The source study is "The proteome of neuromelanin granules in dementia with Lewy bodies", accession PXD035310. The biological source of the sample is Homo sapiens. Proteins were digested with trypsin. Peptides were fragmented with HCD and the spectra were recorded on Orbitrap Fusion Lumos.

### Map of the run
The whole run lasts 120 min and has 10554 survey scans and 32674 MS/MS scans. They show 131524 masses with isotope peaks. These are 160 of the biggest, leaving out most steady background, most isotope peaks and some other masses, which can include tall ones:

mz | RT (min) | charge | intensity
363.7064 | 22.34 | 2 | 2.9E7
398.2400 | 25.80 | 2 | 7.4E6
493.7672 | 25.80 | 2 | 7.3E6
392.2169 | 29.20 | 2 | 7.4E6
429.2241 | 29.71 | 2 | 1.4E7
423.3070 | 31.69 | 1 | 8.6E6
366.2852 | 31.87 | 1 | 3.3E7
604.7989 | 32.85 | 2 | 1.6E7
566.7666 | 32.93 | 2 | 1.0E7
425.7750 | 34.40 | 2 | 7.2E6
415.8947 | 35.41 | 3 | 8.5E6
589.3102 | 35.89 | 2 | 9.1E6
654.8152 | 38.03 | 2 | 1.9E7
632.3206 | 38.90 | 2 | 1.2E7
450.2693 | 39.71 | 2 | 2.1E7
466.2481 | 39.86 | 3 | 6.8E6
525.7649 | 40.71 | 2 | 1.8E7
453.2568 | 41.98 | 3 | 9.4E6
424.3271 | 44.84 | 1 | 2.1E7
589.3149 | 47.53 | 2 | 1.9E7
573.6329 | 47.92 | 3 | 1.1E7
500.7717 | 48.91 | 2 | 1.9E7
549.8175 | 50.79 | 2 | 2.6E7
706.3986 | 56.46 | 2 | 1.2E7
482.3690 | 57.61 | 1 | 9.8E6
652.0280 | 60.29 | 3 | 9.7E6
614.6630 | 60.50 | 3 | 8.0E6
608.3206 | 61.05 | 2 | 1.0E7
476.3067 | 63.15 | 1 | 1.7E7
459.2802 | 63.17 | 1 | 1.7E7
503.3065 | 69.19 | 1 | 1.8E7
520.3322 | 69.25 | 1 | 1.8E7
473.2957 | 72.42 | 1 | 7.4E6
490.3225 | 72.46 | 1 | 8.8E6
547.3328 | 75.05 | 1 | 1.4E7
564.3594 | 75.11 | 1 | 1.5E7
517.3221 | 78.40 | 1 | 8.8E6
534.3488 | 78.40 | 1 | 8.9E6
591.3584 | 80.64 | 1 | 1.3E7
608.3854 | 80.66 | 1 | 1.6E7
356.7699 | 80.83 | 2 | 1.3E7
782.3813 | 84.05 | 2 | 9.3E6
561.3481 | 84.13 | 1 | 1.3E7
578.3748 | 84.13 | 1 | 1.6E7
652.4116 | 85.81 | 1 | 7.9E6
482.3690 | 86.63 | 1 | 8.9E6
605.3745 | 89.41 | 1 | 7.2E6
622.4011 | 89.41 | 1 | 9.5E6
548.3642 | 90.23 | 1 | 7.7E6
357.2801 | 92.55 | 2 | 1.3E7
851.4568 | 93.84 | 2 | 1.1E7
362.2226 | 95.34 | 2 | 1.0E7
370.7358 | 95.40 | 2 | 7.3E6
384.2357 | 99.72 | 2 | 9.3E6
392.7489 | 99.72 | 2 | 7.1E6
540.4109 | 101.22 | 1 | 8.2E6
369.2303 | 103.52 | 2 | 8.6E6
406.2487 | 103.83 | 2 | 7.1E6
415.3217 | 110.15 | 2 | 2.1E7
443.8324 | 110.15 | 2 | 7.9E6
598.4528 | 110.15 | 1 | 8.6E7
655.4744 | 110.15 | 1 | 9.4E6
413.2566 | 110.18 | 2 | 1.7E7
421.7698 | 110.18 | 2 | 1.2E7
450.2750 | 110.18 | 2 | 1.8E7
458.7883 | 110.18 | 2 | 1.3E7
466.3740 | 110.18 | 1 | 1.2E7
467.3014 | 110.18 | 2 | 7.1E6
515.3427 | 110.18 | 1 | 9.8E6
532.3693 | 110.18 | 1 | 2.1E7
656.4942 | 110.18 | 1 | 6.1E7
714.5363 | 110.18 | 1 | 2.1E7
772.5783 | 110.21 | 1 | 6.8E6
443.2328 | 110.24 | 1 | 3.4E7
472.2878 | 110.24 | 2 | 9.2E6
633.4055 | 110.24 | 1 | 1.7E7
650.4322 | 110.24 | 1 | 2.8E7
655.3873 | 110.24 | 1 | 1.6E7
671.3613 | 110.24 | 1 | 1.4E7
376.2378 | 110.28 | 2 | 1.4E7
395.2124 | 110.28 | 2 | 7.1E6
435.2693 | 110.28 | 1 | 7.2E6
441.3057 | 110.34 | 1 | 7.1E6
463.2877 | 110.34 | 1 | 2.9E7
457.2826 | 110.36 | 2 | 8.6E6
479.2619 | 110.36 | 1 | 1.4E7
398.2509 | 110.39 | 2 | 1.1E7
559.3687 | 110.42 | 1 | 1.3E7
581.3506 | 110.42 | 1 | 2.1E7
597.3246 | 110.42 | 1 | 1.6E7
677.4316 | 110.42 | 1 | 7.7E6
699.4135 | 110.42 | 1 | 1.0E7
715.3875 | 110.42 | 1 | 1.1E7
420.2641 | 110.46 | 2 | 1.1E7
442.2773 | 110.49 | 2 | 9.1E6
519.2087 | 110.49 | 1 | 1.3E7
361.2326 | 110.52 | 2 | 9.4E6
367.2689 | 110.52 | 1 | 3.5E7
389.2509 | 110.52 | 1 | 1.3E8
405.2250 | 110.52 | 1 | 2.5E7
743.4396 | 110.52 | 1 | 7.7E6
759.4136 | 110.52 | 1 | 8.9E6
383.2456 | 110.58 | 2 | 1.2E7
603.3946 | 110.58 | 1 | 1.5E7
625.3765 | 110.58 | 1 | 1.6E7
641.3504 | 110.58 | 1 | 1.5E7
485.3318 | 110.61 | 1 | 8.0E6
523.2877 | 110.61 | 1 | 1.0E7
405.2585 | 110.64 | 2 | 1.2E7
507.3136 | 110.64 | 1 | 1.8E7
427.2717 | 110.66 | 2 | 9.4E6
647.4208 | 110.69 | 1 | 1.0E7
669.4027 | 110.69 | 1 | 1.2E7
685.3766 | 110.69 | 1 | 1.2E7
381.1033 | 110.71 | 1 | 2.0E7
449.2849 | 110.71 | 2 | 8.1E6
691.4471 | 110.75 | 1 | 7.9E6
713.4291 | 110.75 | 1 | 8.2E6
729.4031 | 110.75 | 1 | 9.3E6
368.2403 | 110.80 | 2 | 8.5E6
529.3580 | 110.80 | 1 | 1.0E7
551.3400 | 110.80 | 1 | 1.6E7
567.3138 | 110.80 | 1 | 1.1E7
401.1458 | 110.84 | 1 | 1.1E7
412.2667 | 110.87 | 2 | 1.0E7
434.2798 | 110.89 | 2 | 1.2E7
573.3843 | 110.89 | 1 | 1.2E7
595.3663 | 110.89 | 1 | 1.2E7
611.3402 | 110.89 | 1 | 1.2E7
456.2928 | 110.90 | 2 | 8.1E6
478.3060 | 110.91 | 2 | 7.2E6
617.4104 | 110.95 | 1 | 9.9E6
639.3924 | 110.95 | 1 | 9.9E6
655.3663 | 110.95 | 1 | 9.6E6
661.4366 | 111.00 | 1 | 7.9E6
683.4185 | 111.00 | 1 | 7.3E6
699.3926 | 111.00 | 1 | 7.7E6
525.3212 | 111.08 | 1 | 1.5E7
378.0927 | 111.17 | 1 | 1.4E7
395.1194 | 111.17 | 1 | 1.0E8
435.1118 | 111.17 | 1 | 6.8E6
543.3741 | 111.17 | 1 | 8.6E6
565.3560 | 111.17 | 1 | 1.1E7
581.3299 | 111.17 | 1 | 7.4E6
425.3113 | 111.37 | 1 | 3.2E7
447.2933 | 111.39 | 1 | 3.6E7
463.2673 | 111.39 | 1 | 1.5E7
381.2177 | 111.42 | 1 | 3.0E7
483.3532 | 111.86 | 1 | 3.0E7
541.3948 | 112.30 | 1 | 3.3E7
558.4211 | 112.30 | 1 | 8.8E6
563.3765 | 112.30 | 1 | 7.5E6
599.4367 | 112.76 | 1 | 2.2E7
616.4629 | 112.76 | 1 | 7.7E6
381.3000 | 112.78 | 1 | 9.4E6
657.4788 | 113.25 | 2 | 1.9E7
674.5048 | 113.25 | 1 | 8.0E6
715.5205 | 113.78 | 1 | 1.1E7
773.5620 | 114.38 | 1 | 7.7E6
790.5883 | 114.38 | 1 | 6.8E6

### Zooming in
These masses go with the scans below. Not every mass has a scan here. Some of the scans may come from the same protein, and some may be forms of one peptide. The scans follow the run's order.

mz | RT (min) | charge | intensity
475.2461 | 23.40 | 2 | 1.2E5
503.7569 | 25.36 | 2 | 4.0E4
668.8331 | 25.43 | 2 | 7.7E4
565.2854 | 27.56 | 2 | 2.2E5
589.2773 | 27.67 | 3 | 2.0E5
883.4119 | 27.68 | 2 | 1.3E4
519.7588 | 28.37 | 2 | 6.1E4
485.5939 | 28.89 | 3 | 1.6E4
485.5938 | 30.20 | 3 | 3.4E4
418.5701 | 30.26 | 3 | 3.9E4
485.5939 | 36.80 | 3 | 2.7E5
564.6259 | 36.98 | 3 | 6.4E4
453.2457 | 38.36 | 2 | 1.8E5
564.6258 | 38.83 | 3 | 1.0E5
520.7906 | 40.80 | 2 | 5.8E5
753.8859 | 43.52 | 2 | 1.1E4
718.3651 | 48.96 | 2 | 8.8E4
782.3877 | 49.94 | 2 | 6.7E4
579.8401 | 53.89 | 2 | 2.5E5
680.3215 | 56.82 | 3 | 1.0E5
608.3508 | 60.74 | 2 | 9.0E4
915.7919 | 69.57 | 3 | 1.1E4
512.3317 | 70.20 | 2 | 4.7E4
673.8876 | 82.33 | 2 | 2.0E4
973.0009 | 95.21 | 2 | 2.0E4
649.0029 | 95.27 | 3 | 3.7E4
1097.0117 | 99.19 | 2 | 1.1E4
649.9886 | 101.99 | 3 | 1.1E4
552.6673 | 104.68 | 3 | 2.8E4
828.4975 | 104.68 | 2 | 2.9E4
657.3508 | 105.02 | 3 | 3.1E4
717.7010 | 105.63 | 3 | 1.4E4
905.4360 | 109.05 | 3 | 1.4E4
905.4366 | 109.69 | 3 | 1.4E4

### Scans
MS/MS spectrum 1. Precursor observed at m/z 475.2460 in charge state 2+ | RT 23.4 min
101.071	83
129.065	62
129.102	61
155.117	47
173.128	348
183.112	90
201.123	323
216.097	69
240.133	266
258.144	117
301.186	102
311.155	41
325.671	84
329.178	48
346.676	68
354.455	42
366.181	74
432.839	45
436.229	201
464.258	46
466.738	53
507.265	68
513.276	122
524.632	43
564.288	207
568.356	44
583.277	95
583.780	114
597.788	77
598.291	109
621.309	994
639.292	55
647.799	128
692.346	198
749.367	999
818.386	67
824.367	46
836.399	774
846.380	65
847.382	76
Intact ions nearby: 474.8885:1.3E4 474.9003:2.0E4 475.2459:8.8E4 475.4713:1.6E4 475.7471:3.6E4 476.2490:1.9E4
Suggested sequence: LSGAGGAGGFR (99%)
Source protein: Alpha-internexin (INA, Q16352)
Ions assigned:
- y9, 749.367
- y7, 621.309
- y10, 836.399
- a2, 173.128
- b2, 201.123
- b3-H2O, 240.133
- y6, 564.288
- y4, 436.229
- y8, 692.346
- b3, 258.144
- a4, 301.186
- b2-H2O, 183.112
- internal GA-CO, 101.071
- internal SGA, 216.097
- y5, 507.265
- y8++, 346.676
- y10-H2O, 818.386
- internal GA, 129.065
- b4, 329.178
- y7++, 311.155

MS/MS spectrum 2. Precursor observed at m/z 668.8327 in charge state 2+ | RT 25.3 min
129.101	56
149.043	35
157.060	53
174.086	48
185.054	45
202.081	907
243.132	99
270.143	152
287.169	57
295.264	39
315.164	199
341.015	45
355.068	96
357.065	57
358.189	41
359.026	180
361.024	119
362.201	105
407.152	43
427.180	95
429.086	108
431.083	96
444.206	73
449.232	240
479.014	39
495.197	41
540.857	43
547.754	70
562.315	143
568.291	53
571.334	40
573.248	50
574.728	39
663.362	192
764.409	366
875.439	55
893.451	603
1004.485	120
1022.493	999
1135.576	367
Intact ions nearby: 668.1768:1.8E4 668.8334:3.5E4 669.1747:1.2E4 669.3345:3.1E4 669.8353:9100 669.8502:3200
Suggested sequence: SNIEETTISSQK (99%)
Source protein: Alpha-internexin (INA, Q16352)
Ions assigned:
- y9, 1022.493
- b2, 202.081
- y8, 893.451
- y10, 1135.576
- y7, 764.409
- y4, 449.232
- b3, 315.164
- y6, 663.362
- y5, 562.315
- y9-H2O, 1004.485
- y3, 362.201
- internal IE, 243.132
- b4-NH3, 427.180
- b4, 444.206
- a3, 287.169
- y1-H2O, 129.101
- y8-H2O, 875.439
- y10++, 568.291
- b5, 573.248
- a2, 174.086
- b2-NH3, 185.054

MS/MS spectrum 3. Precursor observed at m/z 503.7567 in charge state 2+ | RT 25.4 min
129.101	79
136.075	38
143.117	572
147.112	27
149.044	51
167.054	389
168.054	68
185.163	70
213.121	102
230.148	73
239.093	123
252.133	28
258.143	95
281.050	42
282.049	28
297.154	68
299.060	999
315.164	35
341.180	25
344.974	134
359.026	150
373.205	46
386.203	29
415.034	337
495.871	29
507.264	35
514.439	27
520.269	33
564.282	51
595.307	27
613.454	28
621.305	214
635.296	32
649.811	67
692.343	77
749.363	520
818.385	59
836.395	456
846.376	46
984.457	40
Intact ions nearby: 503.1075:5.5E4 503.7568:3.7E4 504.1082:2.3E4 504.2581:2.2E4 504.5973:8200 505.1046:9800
Relative to scan 1, the neutral mass is about 57.02 Da heavier. Shared peaks include scan 1's y5, y6, y7, y8, y9 and y10. Shifted by that mass: that scan's b2 to 258.143, b3 to 315.164, b4 to 386.203.
Suggested sequence: (cam)-LSGAGGAGGFR (85%); anything else (15%)
Source protein: Alpha-internexin (INA, Q16352)
Ions assigned:
- a1, 143.117
- y9, 749.363
- y10, 836.395
- y7, 621.305
- b2, 258.143
- y8, 692.343
- a2, 230.148
- b3-H2O, 297.154
- y10-H2O, 818.385
- y6, 564.282
- b3, 315.164
- y5, 507.264
- b4, 386.203

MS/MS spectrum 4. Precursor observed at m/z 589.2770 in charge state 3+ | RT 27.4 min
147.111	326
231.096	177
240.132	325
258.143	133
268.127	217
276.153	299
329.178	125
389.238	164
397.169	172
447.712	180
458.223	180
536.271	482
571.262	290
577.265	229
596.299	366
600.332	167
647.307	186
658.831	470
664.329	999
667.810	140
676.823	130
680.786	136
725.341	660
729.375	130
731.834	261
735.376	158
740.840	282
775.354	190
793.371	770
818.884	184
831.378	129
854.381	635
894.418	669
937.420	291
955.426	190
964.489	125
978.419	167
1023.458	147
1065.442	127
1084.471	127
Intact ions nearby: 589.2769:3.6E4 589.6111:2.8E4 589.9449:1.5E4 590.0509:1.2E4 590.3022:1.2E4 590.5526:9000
Suggested sequence: EGVEKAEETEQM(ox)IEK (99%)
Source protein: Synaptic vesicle membrane protein VAT-1 homolog-like (VAT1L, Q9HCJ6)
Ions assigned:
- y5, 664.329
- y6, 793.371
- y7, 894.418
- b7-H2O, 725.341
- b8-H2O, 854.381
- y4, 536.271
- b6-H2O, 596.299
- y1, 147.111
- y2, 276.153
- y12++, 740.840
- y12-H2O++, 731.834
- b3-H2O, 268.127
- y6-H2O, 775.354
- b9-H2O, 955.426
- y5-NH3, 647.307
- y14++, 818.884
- y7++, 447.712
- internal EKAE, 458.223
- internal ET, 231.096
- b4-H2O, 397.169
- y5-CH4SO, 600.332
- y3, 389.238
- y8, 1023.458
- y11-NH3++, 667.810
- a3, 258.143
- y6-CH4SO, 729.375
- b10-H2O, 1084.471
- internal EKA, 329.178

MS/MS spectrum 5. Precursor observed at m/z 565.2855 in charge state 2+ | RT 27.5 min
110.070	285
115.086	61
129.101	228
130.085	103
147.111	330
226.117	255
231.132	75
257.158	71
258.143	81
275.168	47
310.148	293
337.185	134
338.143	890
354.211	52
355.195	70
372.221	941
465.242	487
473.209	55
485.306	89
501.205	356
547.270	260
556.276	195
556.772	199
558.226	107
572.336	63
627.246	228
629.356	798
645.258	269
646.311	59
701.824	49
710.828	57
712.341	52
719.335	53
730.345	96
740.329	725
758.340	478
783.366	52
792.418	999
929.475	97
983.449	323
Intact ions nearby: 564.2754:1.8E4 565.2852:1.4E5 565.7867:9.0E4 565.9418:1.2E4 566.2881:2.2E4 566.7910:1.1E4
Suggested sequence: ANLTGWDPQK (90%)
Source protein: Tyrosine-protein kinase receptor TYRO3 (TYRO3, Q06418)
Ions assigned:
- y3, 372.221
- b7-H2O, 740.329
- b7, 758.340
- y1, 147.111
- b9, 983.449
- y1-H2O, 129.101
- precursor-NH3++, 556.772
- precursor-H2O++, 556.276
- y1-NH3, 130.085
- y6, 730.345
- y2-NH3, 258.143
- y2-H2O, 257.158
- y3-NH3, 355.195
- y3-H2O, 354.211
- y6-H2O, 712.341
- y2, 275.168

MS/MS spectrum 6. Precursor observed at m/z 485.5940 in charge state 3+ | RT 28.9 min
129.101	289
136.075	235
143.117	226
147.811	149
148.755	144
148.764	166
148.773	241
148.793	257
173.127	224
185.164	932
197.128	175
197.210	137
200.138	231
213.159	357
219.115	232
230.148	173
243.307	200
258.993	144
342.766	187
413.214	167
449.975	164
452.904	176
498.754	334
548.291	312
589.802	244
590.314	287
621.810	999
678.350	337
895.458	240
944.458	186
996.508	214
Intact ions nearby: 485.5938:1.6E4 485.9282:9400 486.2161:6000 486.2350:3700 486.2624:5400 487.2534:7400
Suggested sequence: VIM(ox)VTGDH(cam)PITAK (30%); VIM(ox)VTGD(cam)HPITAK (10%); anything else (60%)
Source protein: Sodium/potassium-transporting ATPase subunit alpha-3 (ATP1A3, P13637) (or a close relative), if the peptide is right
Ions assigned for the first candidate:
- y11++, 621.810
- a2, 185.164
- b2, 213.159
- y12++, 678.350
- y9++, 498.754
- y10++, 548.291
- y1-H2O, 129.101
- y8, 895.458
- y2-H2O, 200.138
- y9, 996.508

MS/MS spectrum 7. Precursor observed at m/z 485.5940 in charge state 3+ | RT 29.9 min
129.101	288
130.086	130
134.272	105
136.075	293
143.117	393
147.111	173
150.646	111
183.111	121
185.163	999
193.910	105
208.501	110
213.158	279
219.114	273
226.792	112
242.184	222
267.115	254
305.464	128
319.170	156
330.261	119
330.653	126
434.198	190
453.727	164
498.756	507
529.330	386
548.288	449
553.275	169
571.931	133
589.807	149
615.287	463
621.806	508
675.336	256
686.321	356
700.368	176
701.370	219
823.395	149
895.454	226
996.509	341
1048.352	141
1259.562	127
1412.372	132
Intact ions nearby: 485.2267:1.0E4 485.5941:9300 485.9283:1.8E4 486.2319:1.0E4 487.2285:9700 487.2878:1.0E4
Suggested sequence: VIM(ox)VTGDH(cam)PITAK (55%); VIM(ox)VTGD(cam)HPITAK (15%); anything else (30%)
Source protein: Sodium/potassium-transporting ATPase subunit alpha-3 (ATP1A3, P13637) (or a close relative), if the peptide is right
Ions assigned for the first candidate:
- a2, 185.163
- y11++, 621.806
- y9++, 498.756
- y10++, 548.288
- y5, 529.330
- y9, 996.509
- y1-H2O, 129.101
- b2, 213.158
- y8, 895.454
- y1, 147.111
- y11-CH4SO++, 589.807
- y1-NH3, 130.086

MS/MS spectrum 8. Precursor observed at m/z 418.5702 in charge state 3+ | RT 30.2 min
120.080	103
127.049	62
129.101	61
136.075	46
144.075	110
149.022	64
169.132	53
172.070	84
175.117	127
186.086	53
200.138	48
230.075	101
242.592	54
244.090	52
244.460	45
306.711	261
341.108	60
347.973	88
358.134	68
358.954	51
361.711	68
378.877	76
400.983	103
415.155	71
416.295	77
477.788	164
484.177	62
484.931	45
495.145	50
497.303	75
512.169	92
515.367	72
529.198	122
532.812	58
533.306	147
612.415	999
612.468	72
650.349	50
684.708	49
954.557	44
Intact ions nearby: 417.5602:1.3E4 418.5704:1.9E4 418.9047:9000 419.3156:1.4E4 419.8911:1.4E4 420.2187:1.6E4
Suggested sequence: (cam)-GGQDNIPVLKR (75%); anything else (25%)
Source protein: Sodium/potassium-transporting ATPase subunit alpha-3 (ATP1A3, P13637), if the peptide is right
Ions assigned:
- y5, 612.415
- y5++, 306.711
- y8++, 477.788
- y9-NH3++, 533.306
- y1, 175.117
- b5, 529.198
- a2, 144.075
- internal DN, 230.075
- b5-NH3, 512.169
- b2, 172.070
- y3, 416.295
- y4, 515.367
- b4, 415.155
- internal QDN, 358.134
- y9-H2O++, 532.812
- internal GQ, 186.086
- internal QD, 244.090
- y3-NH3++, 200.138
- y8, 954.557

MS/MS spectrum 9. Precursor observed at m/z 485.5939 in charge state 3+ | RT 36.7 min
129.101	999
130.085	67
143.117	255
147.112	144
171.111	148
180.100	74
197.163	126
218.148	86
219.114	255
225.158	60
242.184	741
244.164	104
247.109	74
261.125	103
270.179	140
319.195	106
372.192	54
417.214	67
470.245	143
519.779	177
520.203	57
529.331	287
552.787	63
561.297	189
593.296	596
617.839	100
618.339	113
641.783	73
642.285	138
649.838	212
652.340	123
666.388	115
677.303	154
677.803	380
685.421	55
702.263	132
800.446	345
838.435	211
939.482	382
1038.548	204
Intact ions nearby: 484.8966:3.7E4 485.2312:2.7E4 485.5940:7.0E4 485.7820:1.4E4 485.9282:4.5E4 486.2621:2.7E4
Suggested sequence: (cam)-VIM(ox)VTGDHPITAK (75%); anything else (25%)
Source protein: Sodium/potassium-transporting ATPase subunit alpha-3 (ATP1A3, P13637) (or a close relative), if the peptide is right
Ions assigned:
- a1, 129.101
- a2, 242.184
- y11++, 593.296
- y9, 939.482
- y5, 529.331
- internal M(ox)V-CO, 219.114
- y12++, 649.838
- y8, 838.435
- y10, 1038.548
- y11-CH4SO++, 561.297
- y10++, 519.779
- y1, 147.112
- y9++, 470.245
- b2, 270.179
- y6, 666.388
- y12-CH4SO++ isotope, 618.339
- y3, 319.195
- internal IM(ox), 261.125
- y12-CH4SO++, 617.839
- y2, 218.148
- internal M(ox)V, 247.109
- b3, 417.214
- y1-NH3, 130.085

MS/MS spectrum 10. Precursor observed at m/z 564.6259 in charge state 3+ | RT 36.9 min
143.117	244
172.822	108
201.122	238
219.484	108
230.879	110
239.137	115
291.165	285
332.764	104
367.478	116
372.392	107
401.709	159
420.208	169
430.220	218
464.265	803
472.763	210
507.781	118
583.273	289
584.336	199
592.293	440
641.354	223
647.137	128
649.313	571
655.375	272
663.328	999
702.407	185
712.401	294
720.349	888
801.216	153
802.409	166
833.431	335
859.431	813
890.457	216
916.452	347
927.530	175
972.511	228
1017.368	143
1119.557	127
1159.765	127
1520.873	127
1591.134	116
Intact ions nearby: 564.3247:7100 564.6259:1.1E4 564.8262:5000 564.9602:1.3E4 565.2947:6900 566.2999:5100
Suggested sequence: KADIGVAM(ox)GIAGSDVSK(cam) (20%); KADIGVAM(ox)GIAGSD(cam)VSK (10%); anything else (70%)
Source protein: Sodium/potassium-transporting ATPase subunit alpha-3 (ATP1A3, P13637) (or a close relative), if the peptide is right
Ions assigned for the first candidate:
- y7, 720.349
- b9, 859.431
- y6, 649.313
- y5, 592.293
- y8, 833.431
- y2, 291.165
- b7, 655.375
- b10, 972.511
- b9++, 430.220
- y9, 890.457
- b6, 584.336
- b8, 802.409
- b8++, 401.709

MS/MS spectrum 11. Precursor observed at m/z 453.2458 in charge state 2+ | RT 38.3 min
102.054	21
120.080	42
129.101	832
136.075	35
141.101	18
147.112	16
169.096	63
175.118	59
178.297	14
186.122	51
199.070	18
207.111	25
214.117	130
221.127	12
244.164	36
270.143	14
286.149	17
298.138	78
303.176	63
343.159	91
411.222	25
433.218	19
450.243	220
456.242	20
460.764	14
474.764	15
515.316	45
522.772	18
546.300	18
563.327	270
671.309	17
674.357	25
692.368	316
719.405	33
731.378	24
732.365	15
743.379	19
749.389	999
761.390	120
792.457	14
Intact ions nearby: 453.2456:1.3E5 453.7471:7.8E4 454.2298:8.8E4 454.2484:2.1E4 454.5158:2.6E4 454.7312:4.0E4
Suggested sequence: (cam)-VGELFQR (85%); anything else (15%)
Source protein: Alpha-internexin (INA, Q16352)
Ions assigned:
- y6, 749.389
- a1, 129.101
- y5, 692.368
- y4, 563.327
- y3, 450.243
- b2, 214.117
- b3, 343.159
- y2, 303.176
- y1, 175.118
- a2, 186.122
- imm. F, 120.080
- y5-H2O, 674.357
- imm. E, 102.054
- b4, 456.242
- y3-NH3, 433.218
- y4-NH3, 546.300
- y2-NH3, 286.149
- y6-NH3, 732.365

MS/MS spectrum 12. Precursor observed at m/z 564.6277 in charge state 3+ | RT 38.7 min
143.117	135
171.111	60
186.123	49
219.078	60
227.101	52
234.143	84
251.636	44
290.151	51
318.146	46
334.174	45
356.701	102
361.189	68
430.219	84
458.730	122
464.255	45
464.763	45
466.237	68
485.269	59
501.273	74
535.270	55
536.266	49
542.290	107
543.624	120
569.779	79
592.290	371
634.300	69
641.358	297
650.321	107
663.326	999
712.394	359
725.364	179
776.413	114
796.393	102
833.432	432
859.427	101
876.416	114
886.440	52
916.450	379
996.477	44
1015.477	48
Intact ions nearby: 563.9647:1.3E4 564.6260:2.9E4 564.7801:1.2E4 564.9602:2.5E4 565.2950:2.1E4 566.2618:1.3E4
Suggested sequence: (cam)-KADIGVAM(ox)GIAGSDVSK (70%); K(cam)ADIGVAM(ox)GIAGSDVSK (15%); anything else (15%)
Source protein: Sodium/potassium-transporting ATPase subunit alpha-3 (ATP1A3, P13637) (or a close relative)
Ions assigned for the first candidate:
- y7, 663.326
- y9, 833.432
- b9, 916.450
- y6, 592.290
- b7, 712.394
- b6, 641.358
- internal IG-CO, 143.117
- b9++, 458.730
- y8, 776.413
- b5, 542.290
- b7++, 356.701
- b8, 859.427
- b8++, 430.219
- y2, 234.143
- internal AM(ox), 219.078
- internal IG, 171.111
- b4, 485.269
- y5, 535.270
- b1, 186.123
- internal VAM(ox), 318.146

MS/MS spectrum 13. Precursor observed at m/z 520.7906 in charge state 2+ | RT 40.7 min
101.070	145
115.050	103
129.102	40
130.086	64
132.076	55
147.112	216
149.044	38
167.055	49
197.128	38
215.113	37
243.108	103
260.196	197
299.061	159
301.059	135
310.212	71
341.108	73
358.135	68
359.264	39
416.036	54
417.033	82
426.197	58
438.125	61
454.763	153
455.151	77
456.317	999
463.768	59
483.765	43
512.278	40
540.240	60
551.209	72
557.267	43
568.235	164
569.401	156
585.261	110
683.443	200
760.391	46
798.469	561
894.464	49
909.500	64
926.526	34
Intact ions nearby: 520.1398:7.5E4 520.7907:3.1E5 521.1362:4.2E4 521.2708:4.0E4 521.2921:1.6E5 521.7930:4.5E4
Suggested sequence: GGQDNIPVLK (99%)
Source protein: Sodium/potassium-transporting ATPase subunit alpha-3 (ATP1A3, P13637)
Ions assigned:
- y4, 456.317
- y7, 798.469
- y1, 147.112
- y6, 683.443
- y2, 260.196
- b6-NH3, 568.235
- y5, 569.401
- y8-H2O++, 454.763
- imm. Q, 101.070
- b6, 585.261
- b3, 243.108
- b2, 115.050
- b5-NH3, 455.151
- b4-NH3, 341.108
- internal IPV, 310.212
- b4, 358.135
- y8-NH3, 909.500
- y1-NH3, 130.086
- y8++, 463.768
- b9, 894.464
- a6, 557.267
- y9-NH3++, 483.765
- precursor-NH3++, 512.278
- y1-H2O, 129.102
- y3, 359.264
- internal PV, 197.128
- a3, 215.113
- y8, 926.526

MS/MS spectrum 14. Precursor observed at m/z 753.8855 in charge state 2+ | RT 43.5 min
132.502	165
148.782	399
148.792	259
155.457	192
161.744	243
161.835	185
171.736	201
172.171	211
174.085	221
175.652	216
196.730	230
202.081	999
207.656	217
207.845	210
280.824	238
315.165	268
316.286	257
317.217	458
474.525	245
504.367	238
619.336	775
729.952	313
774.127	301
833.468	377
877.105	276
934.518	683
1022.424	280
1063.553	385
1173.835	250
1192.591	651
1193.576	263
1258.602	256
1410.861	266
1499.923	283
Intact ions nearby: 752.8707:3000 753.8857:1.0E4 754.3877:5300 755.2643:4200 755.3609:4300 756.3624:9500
Compared with scan 2, this peptide measures about 170.11 Da heavier. The peaks in common include that scan's b2 and b3. Moved by the same mass: that scan's y4 to 619.336 (y5 here), y6 to 833.468 (y7 here), y7 to 934.518 (y8 here), y8 to 1063.553 (y9 here), y9 to 1192.591 (y10 here).
Suggested sequence: SNIEETTISSQK(cam)I (75%); anything else (25%)
Source protein: Alpha-internexin (INA, Q16352), if the peptide is right
Ions assigned:
- b2, 202.081
- y5, 619.336
- y8, 934.518
- y10, 1192.591
- y2, 317.217
- y9, 1063.553
- y7, 833.468
- b3, 315.165
- a2, 174.085

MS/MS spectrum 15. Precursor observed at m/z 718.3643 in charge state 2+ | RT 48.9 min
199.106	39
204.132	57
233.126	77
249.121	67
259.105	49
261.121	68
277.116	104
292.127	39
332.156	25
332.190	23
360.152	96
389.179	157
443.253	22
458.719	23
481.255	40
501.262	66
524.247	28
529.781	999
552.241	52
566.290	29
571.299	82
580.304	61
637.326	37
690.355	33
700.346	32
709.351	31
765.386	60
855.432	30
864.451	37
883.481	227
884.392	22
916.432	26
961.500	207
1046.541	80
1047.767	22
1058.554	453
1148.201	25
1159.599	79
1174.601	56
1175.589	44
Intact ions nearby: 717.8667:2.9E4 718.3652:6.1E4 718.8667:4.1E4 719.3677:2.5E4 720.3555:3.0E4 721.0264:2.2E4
Suggested sequence: EFLSHLEEYLR (80%); anything else (20%)
Source protein: Activity-regulated cytoskeleton-associated protein (ARC, Q7LC44), if the peptide is right
Ions assigned:
- b2, 277.116
- y9-H2O++, 571.299
- y9, 1159.599
- a2, 249.121
- y4, 580.304
- b2-H2O, 259.105
- y5, 709.351
Likely interfering peptide: PYQYPALTPEQK/2 at m/z 717.87, with b2 261.121, b3 389.179, y4 501.262, b4 552.241, y8 883.481, y9 1046.541, y10 1174.601

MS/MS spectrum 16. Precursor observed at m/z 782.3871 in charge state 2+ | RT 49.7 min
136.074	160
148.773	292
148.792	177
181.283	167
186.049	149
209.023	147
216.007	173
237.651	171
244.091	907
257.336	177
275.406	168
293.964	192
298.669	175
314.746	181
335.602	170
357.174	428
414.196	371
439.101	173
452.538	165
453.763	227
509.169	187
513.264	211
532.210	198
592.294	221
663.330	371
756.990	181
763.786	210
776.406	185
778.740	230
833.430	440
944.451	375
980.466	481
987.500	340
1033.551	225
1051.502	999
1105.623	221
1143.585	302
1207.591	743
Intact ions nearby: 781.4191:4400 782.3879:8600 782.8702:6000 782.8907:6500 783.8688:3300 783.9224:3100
Suggested sequence: (cam)-ADIGVAM(ox)GIAGSDVSK (70%); anything else (30%)
Source protein: Sodium/potassium-transporting ATPase subunit alpha-3 (ATP1A3, P13637) (or a close relative), if the peptide is right
Ions assigned:
- y11, 1051.502
- b2, 244.091
- y13, 1207.591
- y10, 980.466
- y9, 833.430
- b3, 357.174
- b4, 414.196
- y7, 663.330
- y11-CH4SO, 987.500
- y6, 592.294
- b5, 513.264
- y8, 776.406

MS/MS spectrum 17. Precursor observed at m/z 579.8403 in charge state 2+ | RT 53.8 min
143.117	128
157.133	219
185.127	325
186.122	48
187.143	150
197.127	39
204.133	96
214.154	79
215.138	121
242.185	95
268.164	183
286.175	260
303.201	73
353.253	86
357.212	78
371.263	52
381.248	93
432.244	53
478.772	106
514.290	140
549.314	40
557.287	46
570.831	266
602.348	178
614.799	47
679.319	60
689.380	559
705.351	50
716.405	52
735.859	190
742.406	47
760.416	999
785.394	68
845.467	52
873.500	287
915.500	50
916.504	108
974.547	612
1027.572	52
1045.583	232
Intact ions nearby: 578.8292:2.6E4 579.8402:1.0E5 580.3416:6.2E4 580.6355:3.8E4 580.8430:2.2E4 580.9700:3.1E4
Suggested sequence: IATLASGLEVGK (99%)
Source protein: Sodium/potassium-transporting ATPase subunit alpha-3 (ATP1A3, P13637)
Ions assigned:
- y8, 760.416
- y10, 974.547
- y7, 689.380
- b2, 185.127
- y9, 873.500
- precursor-H2O++, 570.831
- b3, 286.175
- y11, 1045.583
- a2, 157.133
- b3-H2O, 268.164
- y6, 602.348
- internal TL-CO, 187.143
- y11-H2O++, 514.290
- internal TL, 215.138
- y10-H2O++, 478.772
- y2, 204.133
- b4-H2O, 381.248
- internal ATLA, 357.212
- y3, 303.201
- y4, 432.244
- y11-H2O, 1027.572
- y2-H2O, 186.122
- y8-H2O, 742.406
- internal TL-H2O, 197.127

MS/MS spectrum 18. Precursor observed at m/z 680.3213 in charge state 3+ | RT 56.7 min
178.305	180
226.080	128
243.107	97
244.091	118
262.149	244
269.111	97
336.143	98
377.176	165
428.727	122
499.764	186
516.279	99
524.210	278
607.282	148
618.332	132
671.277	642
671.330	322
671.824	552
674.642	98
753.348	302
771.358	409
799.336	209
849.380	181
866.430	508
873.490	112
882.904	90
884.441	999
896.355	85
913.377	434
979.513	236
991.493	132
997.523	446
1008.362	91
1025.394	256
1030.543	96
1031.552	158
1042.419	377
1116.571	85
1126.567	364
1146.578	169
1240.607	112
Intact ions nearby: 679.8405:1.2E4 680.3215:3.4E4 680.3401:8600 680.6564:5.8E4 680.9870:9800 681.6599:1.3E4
Suggested sequence: EQIREDILENQFM(ox)DSR (99%)
Source protein: Glutathione S-transferase Mu 2 (GSTM2, P28161)
Ions assigned:
- b7, 884.441
- y5, 671.277
- b7-H2O, 866.430
- b8, 997.523
- y7, 913.377
- b6, 771.358
- y8, 1042.419
- b9, 1126.567
- b6-H2O, 753.348
- y4, 524.210
- y8-NH3, 1025.394
- y2, 262.149
- b8-H2O, 979.513
- y6, 799.336
- y7-CH4SO, 849.380
- y3, 377.176
- y5-CH4SO, 607.282
- internal EN-H2O, 226.080
- internal EN, 244.091
- b10, 1240.607
- y5++, 336.143
- precursor-NH3+++, 674.642
- internal NQ, 243.107
- y14-NH3++, 882.904
- y7-NH3, 896.355

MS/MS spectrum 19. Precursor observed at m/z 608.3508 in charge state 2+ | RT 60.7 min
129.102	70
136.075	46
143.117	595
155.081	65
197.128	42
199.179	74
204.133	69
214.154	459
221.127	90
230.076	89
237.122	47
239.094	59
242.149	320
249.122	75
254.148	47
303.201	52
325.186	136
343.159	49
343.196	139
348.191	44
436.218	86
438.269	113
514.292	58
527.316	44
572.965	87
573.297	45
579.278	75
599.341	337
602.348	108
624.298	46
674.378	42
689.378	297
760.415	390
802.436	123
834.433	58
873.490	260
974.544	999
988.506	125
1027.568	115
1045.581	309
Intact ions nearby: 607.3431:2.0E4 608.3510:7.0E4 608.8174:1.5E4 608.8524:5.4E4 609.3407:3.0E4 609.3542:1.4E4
Compared with scan 17, the neutral mass is about 57.02 Da heavier. Shared peaks include that scan's y2, y3, y6, y7, y8, y10 and y11. Shifted by that mass: scan 17's b2 to 242.149, b3 to 343.196.
Suggested sequence: (cam)-IATLASGLEVGK (80%); anything else (20%)
Source protein: Sodium/potassium-transporting ATPase subunit alpha-3 (ATP1A3, P13637), if the peptide is right
Ions assigned:
- y10, 974.544
- a1, 143.117
- a2, 214.154
- y8, 760.415
- precursor-H2O++, 599.341
- b2, 242.149
- y11, 1045.581
- y7, 689.378
- b3, 343.196
- b3-H2O, 325.186
- y11-H2O, 1027.568
- b4-H2O, 438.269
- y6, 602.348
- y1-H2O, 129.102
- y2, 204.133
- y11-H2O++, 514.292
- y3, 303.201
- b5, 527.316

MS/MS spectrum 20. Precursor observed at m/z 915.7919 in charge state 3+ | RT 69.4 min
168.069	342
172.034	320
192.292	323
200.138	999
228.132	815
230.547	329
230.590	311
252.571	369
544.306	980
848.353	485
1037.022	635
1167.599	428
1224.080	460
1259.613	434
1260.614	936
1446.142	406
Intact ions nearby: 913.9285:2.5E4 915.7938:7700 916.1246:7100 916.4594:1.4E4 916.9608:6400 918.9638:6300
Suggested sequence: NIADLM(ox)TQAGVEELESENKIPATQK (60%); anything else (40%)
Source protein: Heat shock factor-binding protein 1 (HSBP1, O75506), if the peptide is right
Ions assigned:
- a2, 200.138
- y5, 544.306
- b2, 228.132
- y22++, 1224.080
- b12, 1259.613

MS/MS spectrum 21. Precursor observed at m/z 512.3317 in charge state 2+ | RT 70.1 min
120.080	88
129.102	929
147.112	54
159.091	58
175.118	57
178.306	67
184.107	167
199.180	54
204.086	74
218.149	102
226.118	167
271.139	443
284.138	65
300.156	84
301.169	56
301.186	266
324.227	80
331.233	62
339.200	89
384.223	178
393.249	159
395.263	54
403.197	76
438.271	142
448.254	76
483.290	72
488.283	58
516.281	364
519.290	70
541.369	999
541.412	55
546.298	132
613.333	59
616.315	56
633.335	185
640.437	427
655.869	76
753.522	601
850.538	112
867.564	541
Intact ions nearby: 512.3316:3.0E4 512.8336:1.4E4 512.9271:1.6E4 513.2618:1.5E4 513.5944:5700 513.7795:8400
Suggested sequence: (cam)-VNIVPILAK (45%); (cam)-VNIVPLIAK (45%); anything else (10%)
Source protein: Septin-5 (SEPTIN5, Q99719) (or a close relative)
Ions assigned for the first candidate:
- y5, 541.369
- a1, 129.102
- y7, 753.522
- y8, 867.564
- b2, 271.139
- y6, 640.437
- b3, 384.223
- y8-NH3, 850.538
- y2, 218.149
- internal PIL, 324.227
- b4, 483.290
- y3, 331.233
- internal PILA, 395.263
- y1, 147.112

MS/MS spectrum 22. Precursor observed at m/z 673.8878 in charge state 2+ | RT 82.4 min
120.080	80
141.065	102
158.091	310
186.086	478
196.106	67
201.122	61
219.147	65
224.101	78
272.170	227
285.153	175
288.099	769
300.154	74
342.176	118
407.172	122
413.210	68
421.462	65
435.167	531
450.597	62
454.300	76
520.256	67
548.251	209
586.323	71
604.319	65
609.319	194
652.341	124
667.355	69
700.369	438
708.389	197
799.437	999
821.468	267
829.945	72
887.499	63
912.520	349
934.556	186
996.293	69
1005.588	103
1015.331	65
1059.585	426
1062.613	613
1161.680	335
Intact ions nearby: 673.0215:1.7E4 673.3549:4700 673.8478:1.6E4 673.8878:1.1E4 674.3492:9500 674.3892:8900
Suggested sequence: (cam)-GAVGALLVYDIAK (65%); anything else (35%)
Source protein: Ras-related protein Rab-11B (RAB11B, Q15907) (or a close relative), if the peptide is right
Ions assigned:
- y10, 1062.613
- b2, 186.086
- y11, 1161.680
- a2, 158.091
- y7, 821.468
- y6, 708.389
- y5, 609.319
- y8, 934.556
- b3, 285.153
- b4, 342.176
- y9, 1005.588
- internal DIA, 300.154
- b5, 413.210
- y2-NH3, 201.122

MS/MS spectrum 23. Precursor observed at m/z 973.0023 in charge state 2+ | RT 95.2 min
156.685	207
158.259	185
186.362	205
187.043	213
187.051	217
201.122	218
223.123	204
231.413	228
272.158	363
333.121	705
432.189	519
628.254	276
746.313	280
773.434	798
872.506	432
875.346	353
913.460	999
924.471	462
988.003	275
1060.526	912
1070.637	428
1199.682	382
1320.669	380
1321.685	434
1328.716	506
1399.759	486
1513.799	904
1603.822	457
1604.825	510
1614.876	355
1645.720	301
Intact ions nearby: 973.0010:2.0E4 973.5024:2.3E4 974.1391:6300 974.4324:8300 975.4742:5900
Suggested sequence: (cam)-M(ox)QVNAEEVVVGDLVEIK (70%); anything else (30%)
Source protein: Sodium/potassium-transporting ATPase subunit alpha-3 (ATP1A3, P13637), if the peptide is right
Ions assigned:
- y14, 1513.799
- y7, 773.434
- b2, 333.121
- b3, 432.189
- y12, 1328.716
- y13, 1399.759
- y8, 872.506
- y10, 1070.637
- y11, 1199.682
- b7, 875.346
- b6, 746.313

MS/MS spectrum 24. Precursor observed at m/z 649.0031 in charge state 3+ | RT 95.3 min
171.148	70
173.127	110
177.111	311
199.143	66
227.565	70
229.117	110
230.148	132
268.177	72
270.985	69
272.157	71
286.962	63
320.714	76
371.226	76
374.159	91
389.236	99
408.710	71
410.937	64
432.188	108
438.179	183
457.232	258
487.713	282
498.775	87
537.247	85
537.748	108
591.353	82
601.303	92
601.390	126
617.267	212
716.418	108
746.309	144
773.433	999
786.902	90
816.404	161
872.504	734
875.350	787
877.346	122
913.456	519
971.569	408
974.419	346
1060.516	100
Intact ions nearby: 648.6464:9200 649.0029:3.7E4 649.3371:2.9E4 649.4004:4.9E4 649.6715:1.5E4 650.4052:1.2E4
Suggested sequence: (cam)-M(ox)QVNAEEVVVGDLVEIK (65%); anything else (35%)
Source protein: Sodium/potassium-transporting ATPase subunit alpha-3 (ATP1A3, P13637), if the peptide is right
Ions assigned:
- y7, 773.433
- b7, 875.350
- y8, 872.504
- y9, 971.569
- b8, 974.419
- b5, 617.267
- b6, 746.309
- y5, 601.390
- internal EV, 229.117
- y6, 716.418
- b3, 432.188
- y3, 389.236
- y3-H2O, 371.226
- internal VV-CO, 171.148
- internal VV, 199.143

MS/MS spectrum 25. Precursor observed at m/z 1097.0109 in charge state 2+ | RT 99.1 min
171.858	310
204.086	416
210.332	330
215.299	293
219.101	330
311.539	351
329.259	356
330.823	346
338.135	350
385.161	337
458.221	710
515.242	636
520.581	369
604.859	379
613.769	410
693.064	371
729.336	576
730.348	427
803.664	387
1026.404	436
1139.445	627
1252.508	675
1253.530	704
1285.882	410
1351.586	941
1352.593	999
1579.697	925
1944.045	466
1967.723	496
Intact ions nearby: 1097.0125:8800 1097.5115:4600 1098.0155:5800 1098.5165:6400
Suggested sequence: (cam)-ISAEGVDIVLDC(cam)LC(cam)GDNTGK (35%); anything else (65%)
Source protein: Synaptic vesicle membrane protein VAT-1 homolog-like (VAT1L, Q9HCJ6), if the peptide is right
Ions assigned:
- y12 isotope, 1352.593
- y12, 1351.586
- y14, 1579.697
- b4, 458.221
- b5, 515.242
- y10, 1139.445
- b7, 729.336

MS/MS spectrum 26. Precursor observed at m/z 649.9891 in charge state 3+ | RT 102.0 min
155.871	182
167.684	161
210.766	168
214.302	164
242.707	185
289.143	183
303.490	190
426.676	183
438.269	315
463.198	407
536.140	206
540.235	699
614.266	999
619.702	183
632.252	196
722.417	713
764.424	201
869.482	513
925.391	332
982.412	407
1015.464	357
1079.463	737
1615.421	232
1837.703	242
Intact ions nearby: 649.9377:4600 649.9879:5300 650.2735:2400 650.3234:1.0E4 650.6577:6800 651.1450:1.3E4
Suggested sequence: (cam)-LPGLLGNFPGPFEEEM(ox)K (30%); anything else (70%)
Source protein: Acid ceramidase (ASAH1, Q13510), if the peptide is right
Ions assigned:
- y9, 1079.463
- b7, 722.417
- y9++, 540.235
- b8, 869.482
- y7++, 463.198
- y8, 982.412
- y9-CH4SO, 1015.464
- y7, 925.391
- b4, 438.269
- internal PFEEE, 632.252

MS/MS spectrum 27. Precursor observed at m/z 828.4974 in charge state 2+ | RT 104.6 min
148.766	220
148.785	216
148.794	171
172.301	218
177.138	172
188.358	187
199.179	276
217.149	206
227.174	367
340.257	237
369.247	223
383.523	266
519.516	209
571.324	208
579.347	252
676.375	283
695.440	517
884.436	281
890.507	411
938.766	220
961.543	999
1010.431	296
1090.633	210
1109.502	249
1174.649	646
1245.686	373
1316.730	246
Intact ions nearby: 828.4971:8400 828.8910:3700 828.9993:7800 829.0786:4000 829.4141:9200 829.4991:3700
Suggested sequence: LLLAANVATLGLLM(ox)AR (90%)
Source protein: Neurochondrin (NCDN, Q9UBB6)
Ions assigned:
- y9, 961.543
- y11, 1174.649
- b7, 695.440
- y8, 890.507
- y12, 1245.686
- b2, 227.174
- y6, 676.375
- a2, 199.179
- b6-NH3, 579.347
- y13, 1316.730
- b3, 340.257
- internal LLAA, 369.247

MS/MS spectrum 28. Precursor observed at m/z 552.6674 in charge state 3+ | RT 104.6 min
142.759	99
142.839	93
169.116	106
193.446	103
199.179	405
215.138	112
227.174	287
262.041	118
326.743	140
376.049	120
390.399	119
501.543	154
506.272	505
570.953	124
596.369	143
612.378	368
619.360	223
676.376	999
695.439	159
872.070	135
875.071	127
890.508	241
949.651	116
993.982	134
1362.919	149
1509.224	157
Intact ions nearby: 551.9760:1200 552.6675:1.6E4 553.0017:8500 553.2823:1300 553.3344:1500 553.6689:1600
The same neutral mass as scan 27, in a different charge state and at about the same time. Shared peaks include scan 27's b2, b7, y6 and y8.
Suggested sequence: LLLAANVATLGLLM(ox)AR (90%)
Source protein: Neurochondrin (NCDN, Q9UBB6)
Ions assigned:
- y6, 676.376
- y4, 506.272
- a2, 199.179
- y6-CH4SO, 612.378
- b2, 227.174
- y8, 890.508
- y5, 619.360
- b7, 695.439
- b6, 596.369
- internal TL, 215.138

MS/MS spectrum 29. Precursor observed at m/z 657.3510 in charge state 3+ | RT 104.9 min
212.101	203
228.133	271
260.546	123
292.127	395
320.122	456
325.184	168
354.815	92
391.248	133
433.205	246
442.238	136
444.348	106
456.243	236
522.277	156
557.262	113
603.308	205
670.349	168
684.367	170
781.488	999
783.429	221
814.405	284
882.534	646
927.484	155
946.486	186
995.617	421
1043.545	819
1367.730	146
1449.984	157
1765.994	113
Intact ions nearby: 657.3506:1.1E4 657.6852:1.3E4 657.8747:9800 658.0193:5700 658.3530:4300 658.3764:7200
Suggested sequence: (cam)-LGLDFPNLPYLIDGTHK (70%); anything else (30%)
Source protein: Glutathione S-transferase Mu 2 (GSTM2, P28161), if the peptide is right
Ions assigned:
- y9, 1043.545
- b7, 814.405
- b2, 228.133
- internal GLDF, 433.205
- b4, 456.243
- y7, 783.429
- b5, 603.308
- internal PN, 212.101
- y8, 946.486
- y12++, 684.367
- y6, 670.349
- internal PNL, 325.184
- y9++, 522.277
- b8, 927.484
- y12, 1367.730
- y4, 442.238
- y5, 557.262

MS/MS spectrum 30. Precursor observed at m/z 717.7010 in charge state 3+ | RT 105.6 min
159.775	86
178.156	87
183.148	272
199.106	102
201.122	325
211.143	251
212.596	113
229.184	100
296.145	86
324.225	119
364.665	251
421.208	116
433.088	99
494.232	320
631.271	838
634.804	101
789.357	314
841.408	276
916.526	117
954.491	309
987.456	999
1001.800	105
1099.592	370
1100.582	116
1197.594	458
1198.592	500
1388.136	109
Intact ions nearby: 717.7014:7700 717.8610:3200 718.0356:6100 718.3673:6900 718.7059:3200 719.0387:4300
Suggested sequence: (cam)-M(ox)ESPIPILPLPTPDAETEK (25%); M(ox)E(cam)SPIPILPLPTPDAETEK (5%); anything else (70%)
Source protein: Septin-5 (SEPTIN5, Q99719), if the peptide is right
Ions assigned for the first candidate:
- y9, 987.456
- b5, 631.271
- y11 isotope, 1198.592
- y11, 1197.594
- y9++, 494.232
- y7, 789.357
- b8, 954.491
- b7, 841.408
- internal PI-CO, 183.148
- internal PI, 211.143
- internal IPI, 324.225
- internal PT, 199.106

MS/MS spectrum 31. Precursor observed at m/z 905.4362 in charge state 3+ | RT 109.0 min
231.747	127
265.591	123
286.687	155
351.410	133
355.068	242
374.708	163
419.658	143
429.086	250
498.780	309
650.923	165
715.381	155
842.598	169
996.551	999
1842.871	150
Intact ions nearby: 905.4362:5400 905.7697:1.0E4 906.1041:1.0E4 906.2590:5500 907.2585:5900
Suggested sequence: DAC(cam)FTSLM(ox)NTLM(ox)TSLPALVQQQGR (60%); anything else (40%)
Source protein: Neurochondrin (NCDN, Q9UBB6), if the peptide is right
Ions assigned:
- y9, 996.551
- y9++, 498.780
- y6, 715.381

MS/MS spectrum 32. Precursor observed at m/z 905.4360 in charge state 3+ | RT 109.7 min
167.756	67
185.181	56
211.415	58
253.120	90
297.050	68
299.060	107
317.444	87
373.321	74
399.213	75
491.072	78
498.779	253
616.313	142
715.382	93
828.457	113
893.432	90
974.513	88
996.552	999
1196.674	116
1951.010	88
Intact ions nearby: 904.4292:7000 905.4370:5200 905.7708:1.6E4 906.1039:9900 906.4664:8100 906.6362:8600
Suggested sequence: DAC(cam)FTSLM(ox)NTLM(ox)TSLPALVQQQGR (60%); anything else (40%)
Source protein: Neurochondrin (NCDN, Q9UBB6), if the peptide is right
Ions assigned:
- y9, 996.552
- y9++, 498.779
- y5, 616.313
- y11, 1196.674
- y7, 828.457
- y6, 715.382

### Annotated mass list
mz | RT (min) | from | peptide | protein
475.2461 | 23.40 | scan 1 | LSGAGGAGGFR | INA
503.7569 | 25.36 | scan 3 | (cam)-LSGAGGAGGFR | INA
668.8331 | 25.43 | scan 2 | SNIEETTISSQK | INA
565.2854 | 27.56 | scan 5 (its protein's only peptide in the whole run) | ANLTGWDPQK | TYRO3 (rests on one peptide)
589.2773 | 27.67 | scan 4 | EGVEKAEETEQM(ox)IEK | VAT1L
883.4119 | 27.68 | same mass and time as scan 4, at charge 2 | EGVEKAEETEQM(ox)IEK | VAT1L
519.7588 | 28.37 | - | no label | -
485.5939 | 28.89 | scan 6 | VIM(ox)VTGDH(cam)PITAK (only a guess) | ATP1A3 (or a close relative), if the peptide is right
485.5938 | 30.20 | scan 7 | VIM(ox)VTGDH(cam)PITAK (uncertain) | ATP1A3 (or a close relative), if the peptide is right
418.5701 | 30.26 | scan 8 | (cam)-GGQDNIPVLKR (uncertain) | ATP1A3, if the peptide is right
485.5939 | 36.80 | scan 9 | (cam)-VIM(ox)VTGDHPITAK (uncertain) | ATP1A3 (or a close relative), if the peptide is right
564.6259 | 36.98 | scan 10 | KADIGVAM(ox)GIAGSDVSK(cam) (only a guess) | ATP1A3 (or a close relative), if the peptide is right
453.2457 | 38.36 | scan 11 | (cam)-VGELFQR | INA
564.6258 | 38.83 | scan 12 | (cam)-KADIGVAM(ox)GIAGSDVSK (site uncertain) | ATP1A3 (or a close relative)
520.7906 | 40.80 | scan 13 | GGQDNIPVLK | ATP1A3
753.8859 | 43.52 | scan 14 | SNIEETTISSQK(cam)I (uncertain) | INA, if the peptide is right
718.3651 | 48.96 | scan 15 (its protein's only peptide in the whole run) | EFLSHLEEYLR (uncertain) | ARC, if the peptide is right (rests on one peptide)
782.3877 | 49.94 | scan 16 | (cam)-ADIGVAM(ox)GIAGSDVSK (uncertain) | ATP1A3 (or a close relative), if the peptide is right
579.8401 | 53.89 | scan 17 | IATLASGLEVGK | ATP1A3
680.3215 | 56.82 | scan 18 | EQIREDILENQFM(ox)DSR | GSTM2
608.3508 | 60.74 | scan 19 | (cam)-IATLASGLEVGK (uncertain) | ATP1A3, if the peptide is right
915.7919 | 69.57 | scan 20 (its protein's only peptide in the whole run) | NIADLM(ox)TQAGVEELESENKIPATQK (uncertain) | HSBP1, if the peptide is right (rests on one peptide)
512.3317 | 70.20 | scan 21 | (cam)-VNIVPILAK (I or L uncertain) | SEPTIN5 (or a close relative)
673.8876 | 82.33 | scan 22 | (cam)-GAVGALLVYDIAK (uncertain) | RAB11B (or a close relative), if the peptide is right
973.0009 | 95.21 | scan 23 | (cam)-M(ox)QVNAEEVVVGDLVEIK (uncertain) | ATP1A3, if the peptide is right
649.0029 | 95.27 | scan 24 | (cam)-M(ox)QVNAEEVVVGDLVEIK (uncertain) | ATP1A3, if the peptide is right
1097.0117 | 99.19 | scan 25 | (cam)-ISAEGVDIVLDC(cam)LC(cam)GDNTGK (only a guess) | VAT1L, if the peptide is right
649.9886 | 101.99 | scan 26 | (cam)-LPGLLGNFPGPFEEEM(ox)K (only a guess) | ASAH1, if the peptide is right
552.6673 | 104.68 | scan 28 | LLLAANVATLGLLM(ox)AR | NCDN
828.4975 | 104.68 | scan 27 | LLLAANVATLGLLM(ox)AR | NCDN
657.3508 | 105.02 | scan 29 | (cam)-LGLDFPNLPYLIDGTHK (uncertain) | GSTM2, if the peptide is right
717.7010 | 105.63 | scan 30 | (cam)-M(ox)ESPIPILPLPTPDAETEK (only a guess) | SEPTIN5, if the peptide is right
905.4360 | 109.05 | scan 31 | DAC(cam)FTSLM(ox)NTLM(ox)TSLPALVQQQGR (uncertain) | NCDN, if the peptide is right
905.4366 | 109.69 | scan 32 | DAC(cam)FTSLM(ox)NTLM(ox)TSLPALVQQQGR (uncertain) | NCDN, if the peptide is right

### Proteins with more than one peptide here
- Scans 1, 2, 3 and 11: 3 peptides of Alpha-internexin (INA, Q16352). These scans cover residues 29-39, 139-145 and 487-498 of its 499 residues. Scan 14 may belong here too.
- Scans 12, 13 and 17: 3 peptides of Sodium/potassium-transporting ATPase subunit alpha-3 (ATP1A3, P13637). These scans cover residues 260-271, 425-434 and 717-733 of its 1013 residues. 1 of the peptides could also come from a close relative. Scans 6, 7, 8, 9, 10, 16, 19, 23 and 24 may belong here too.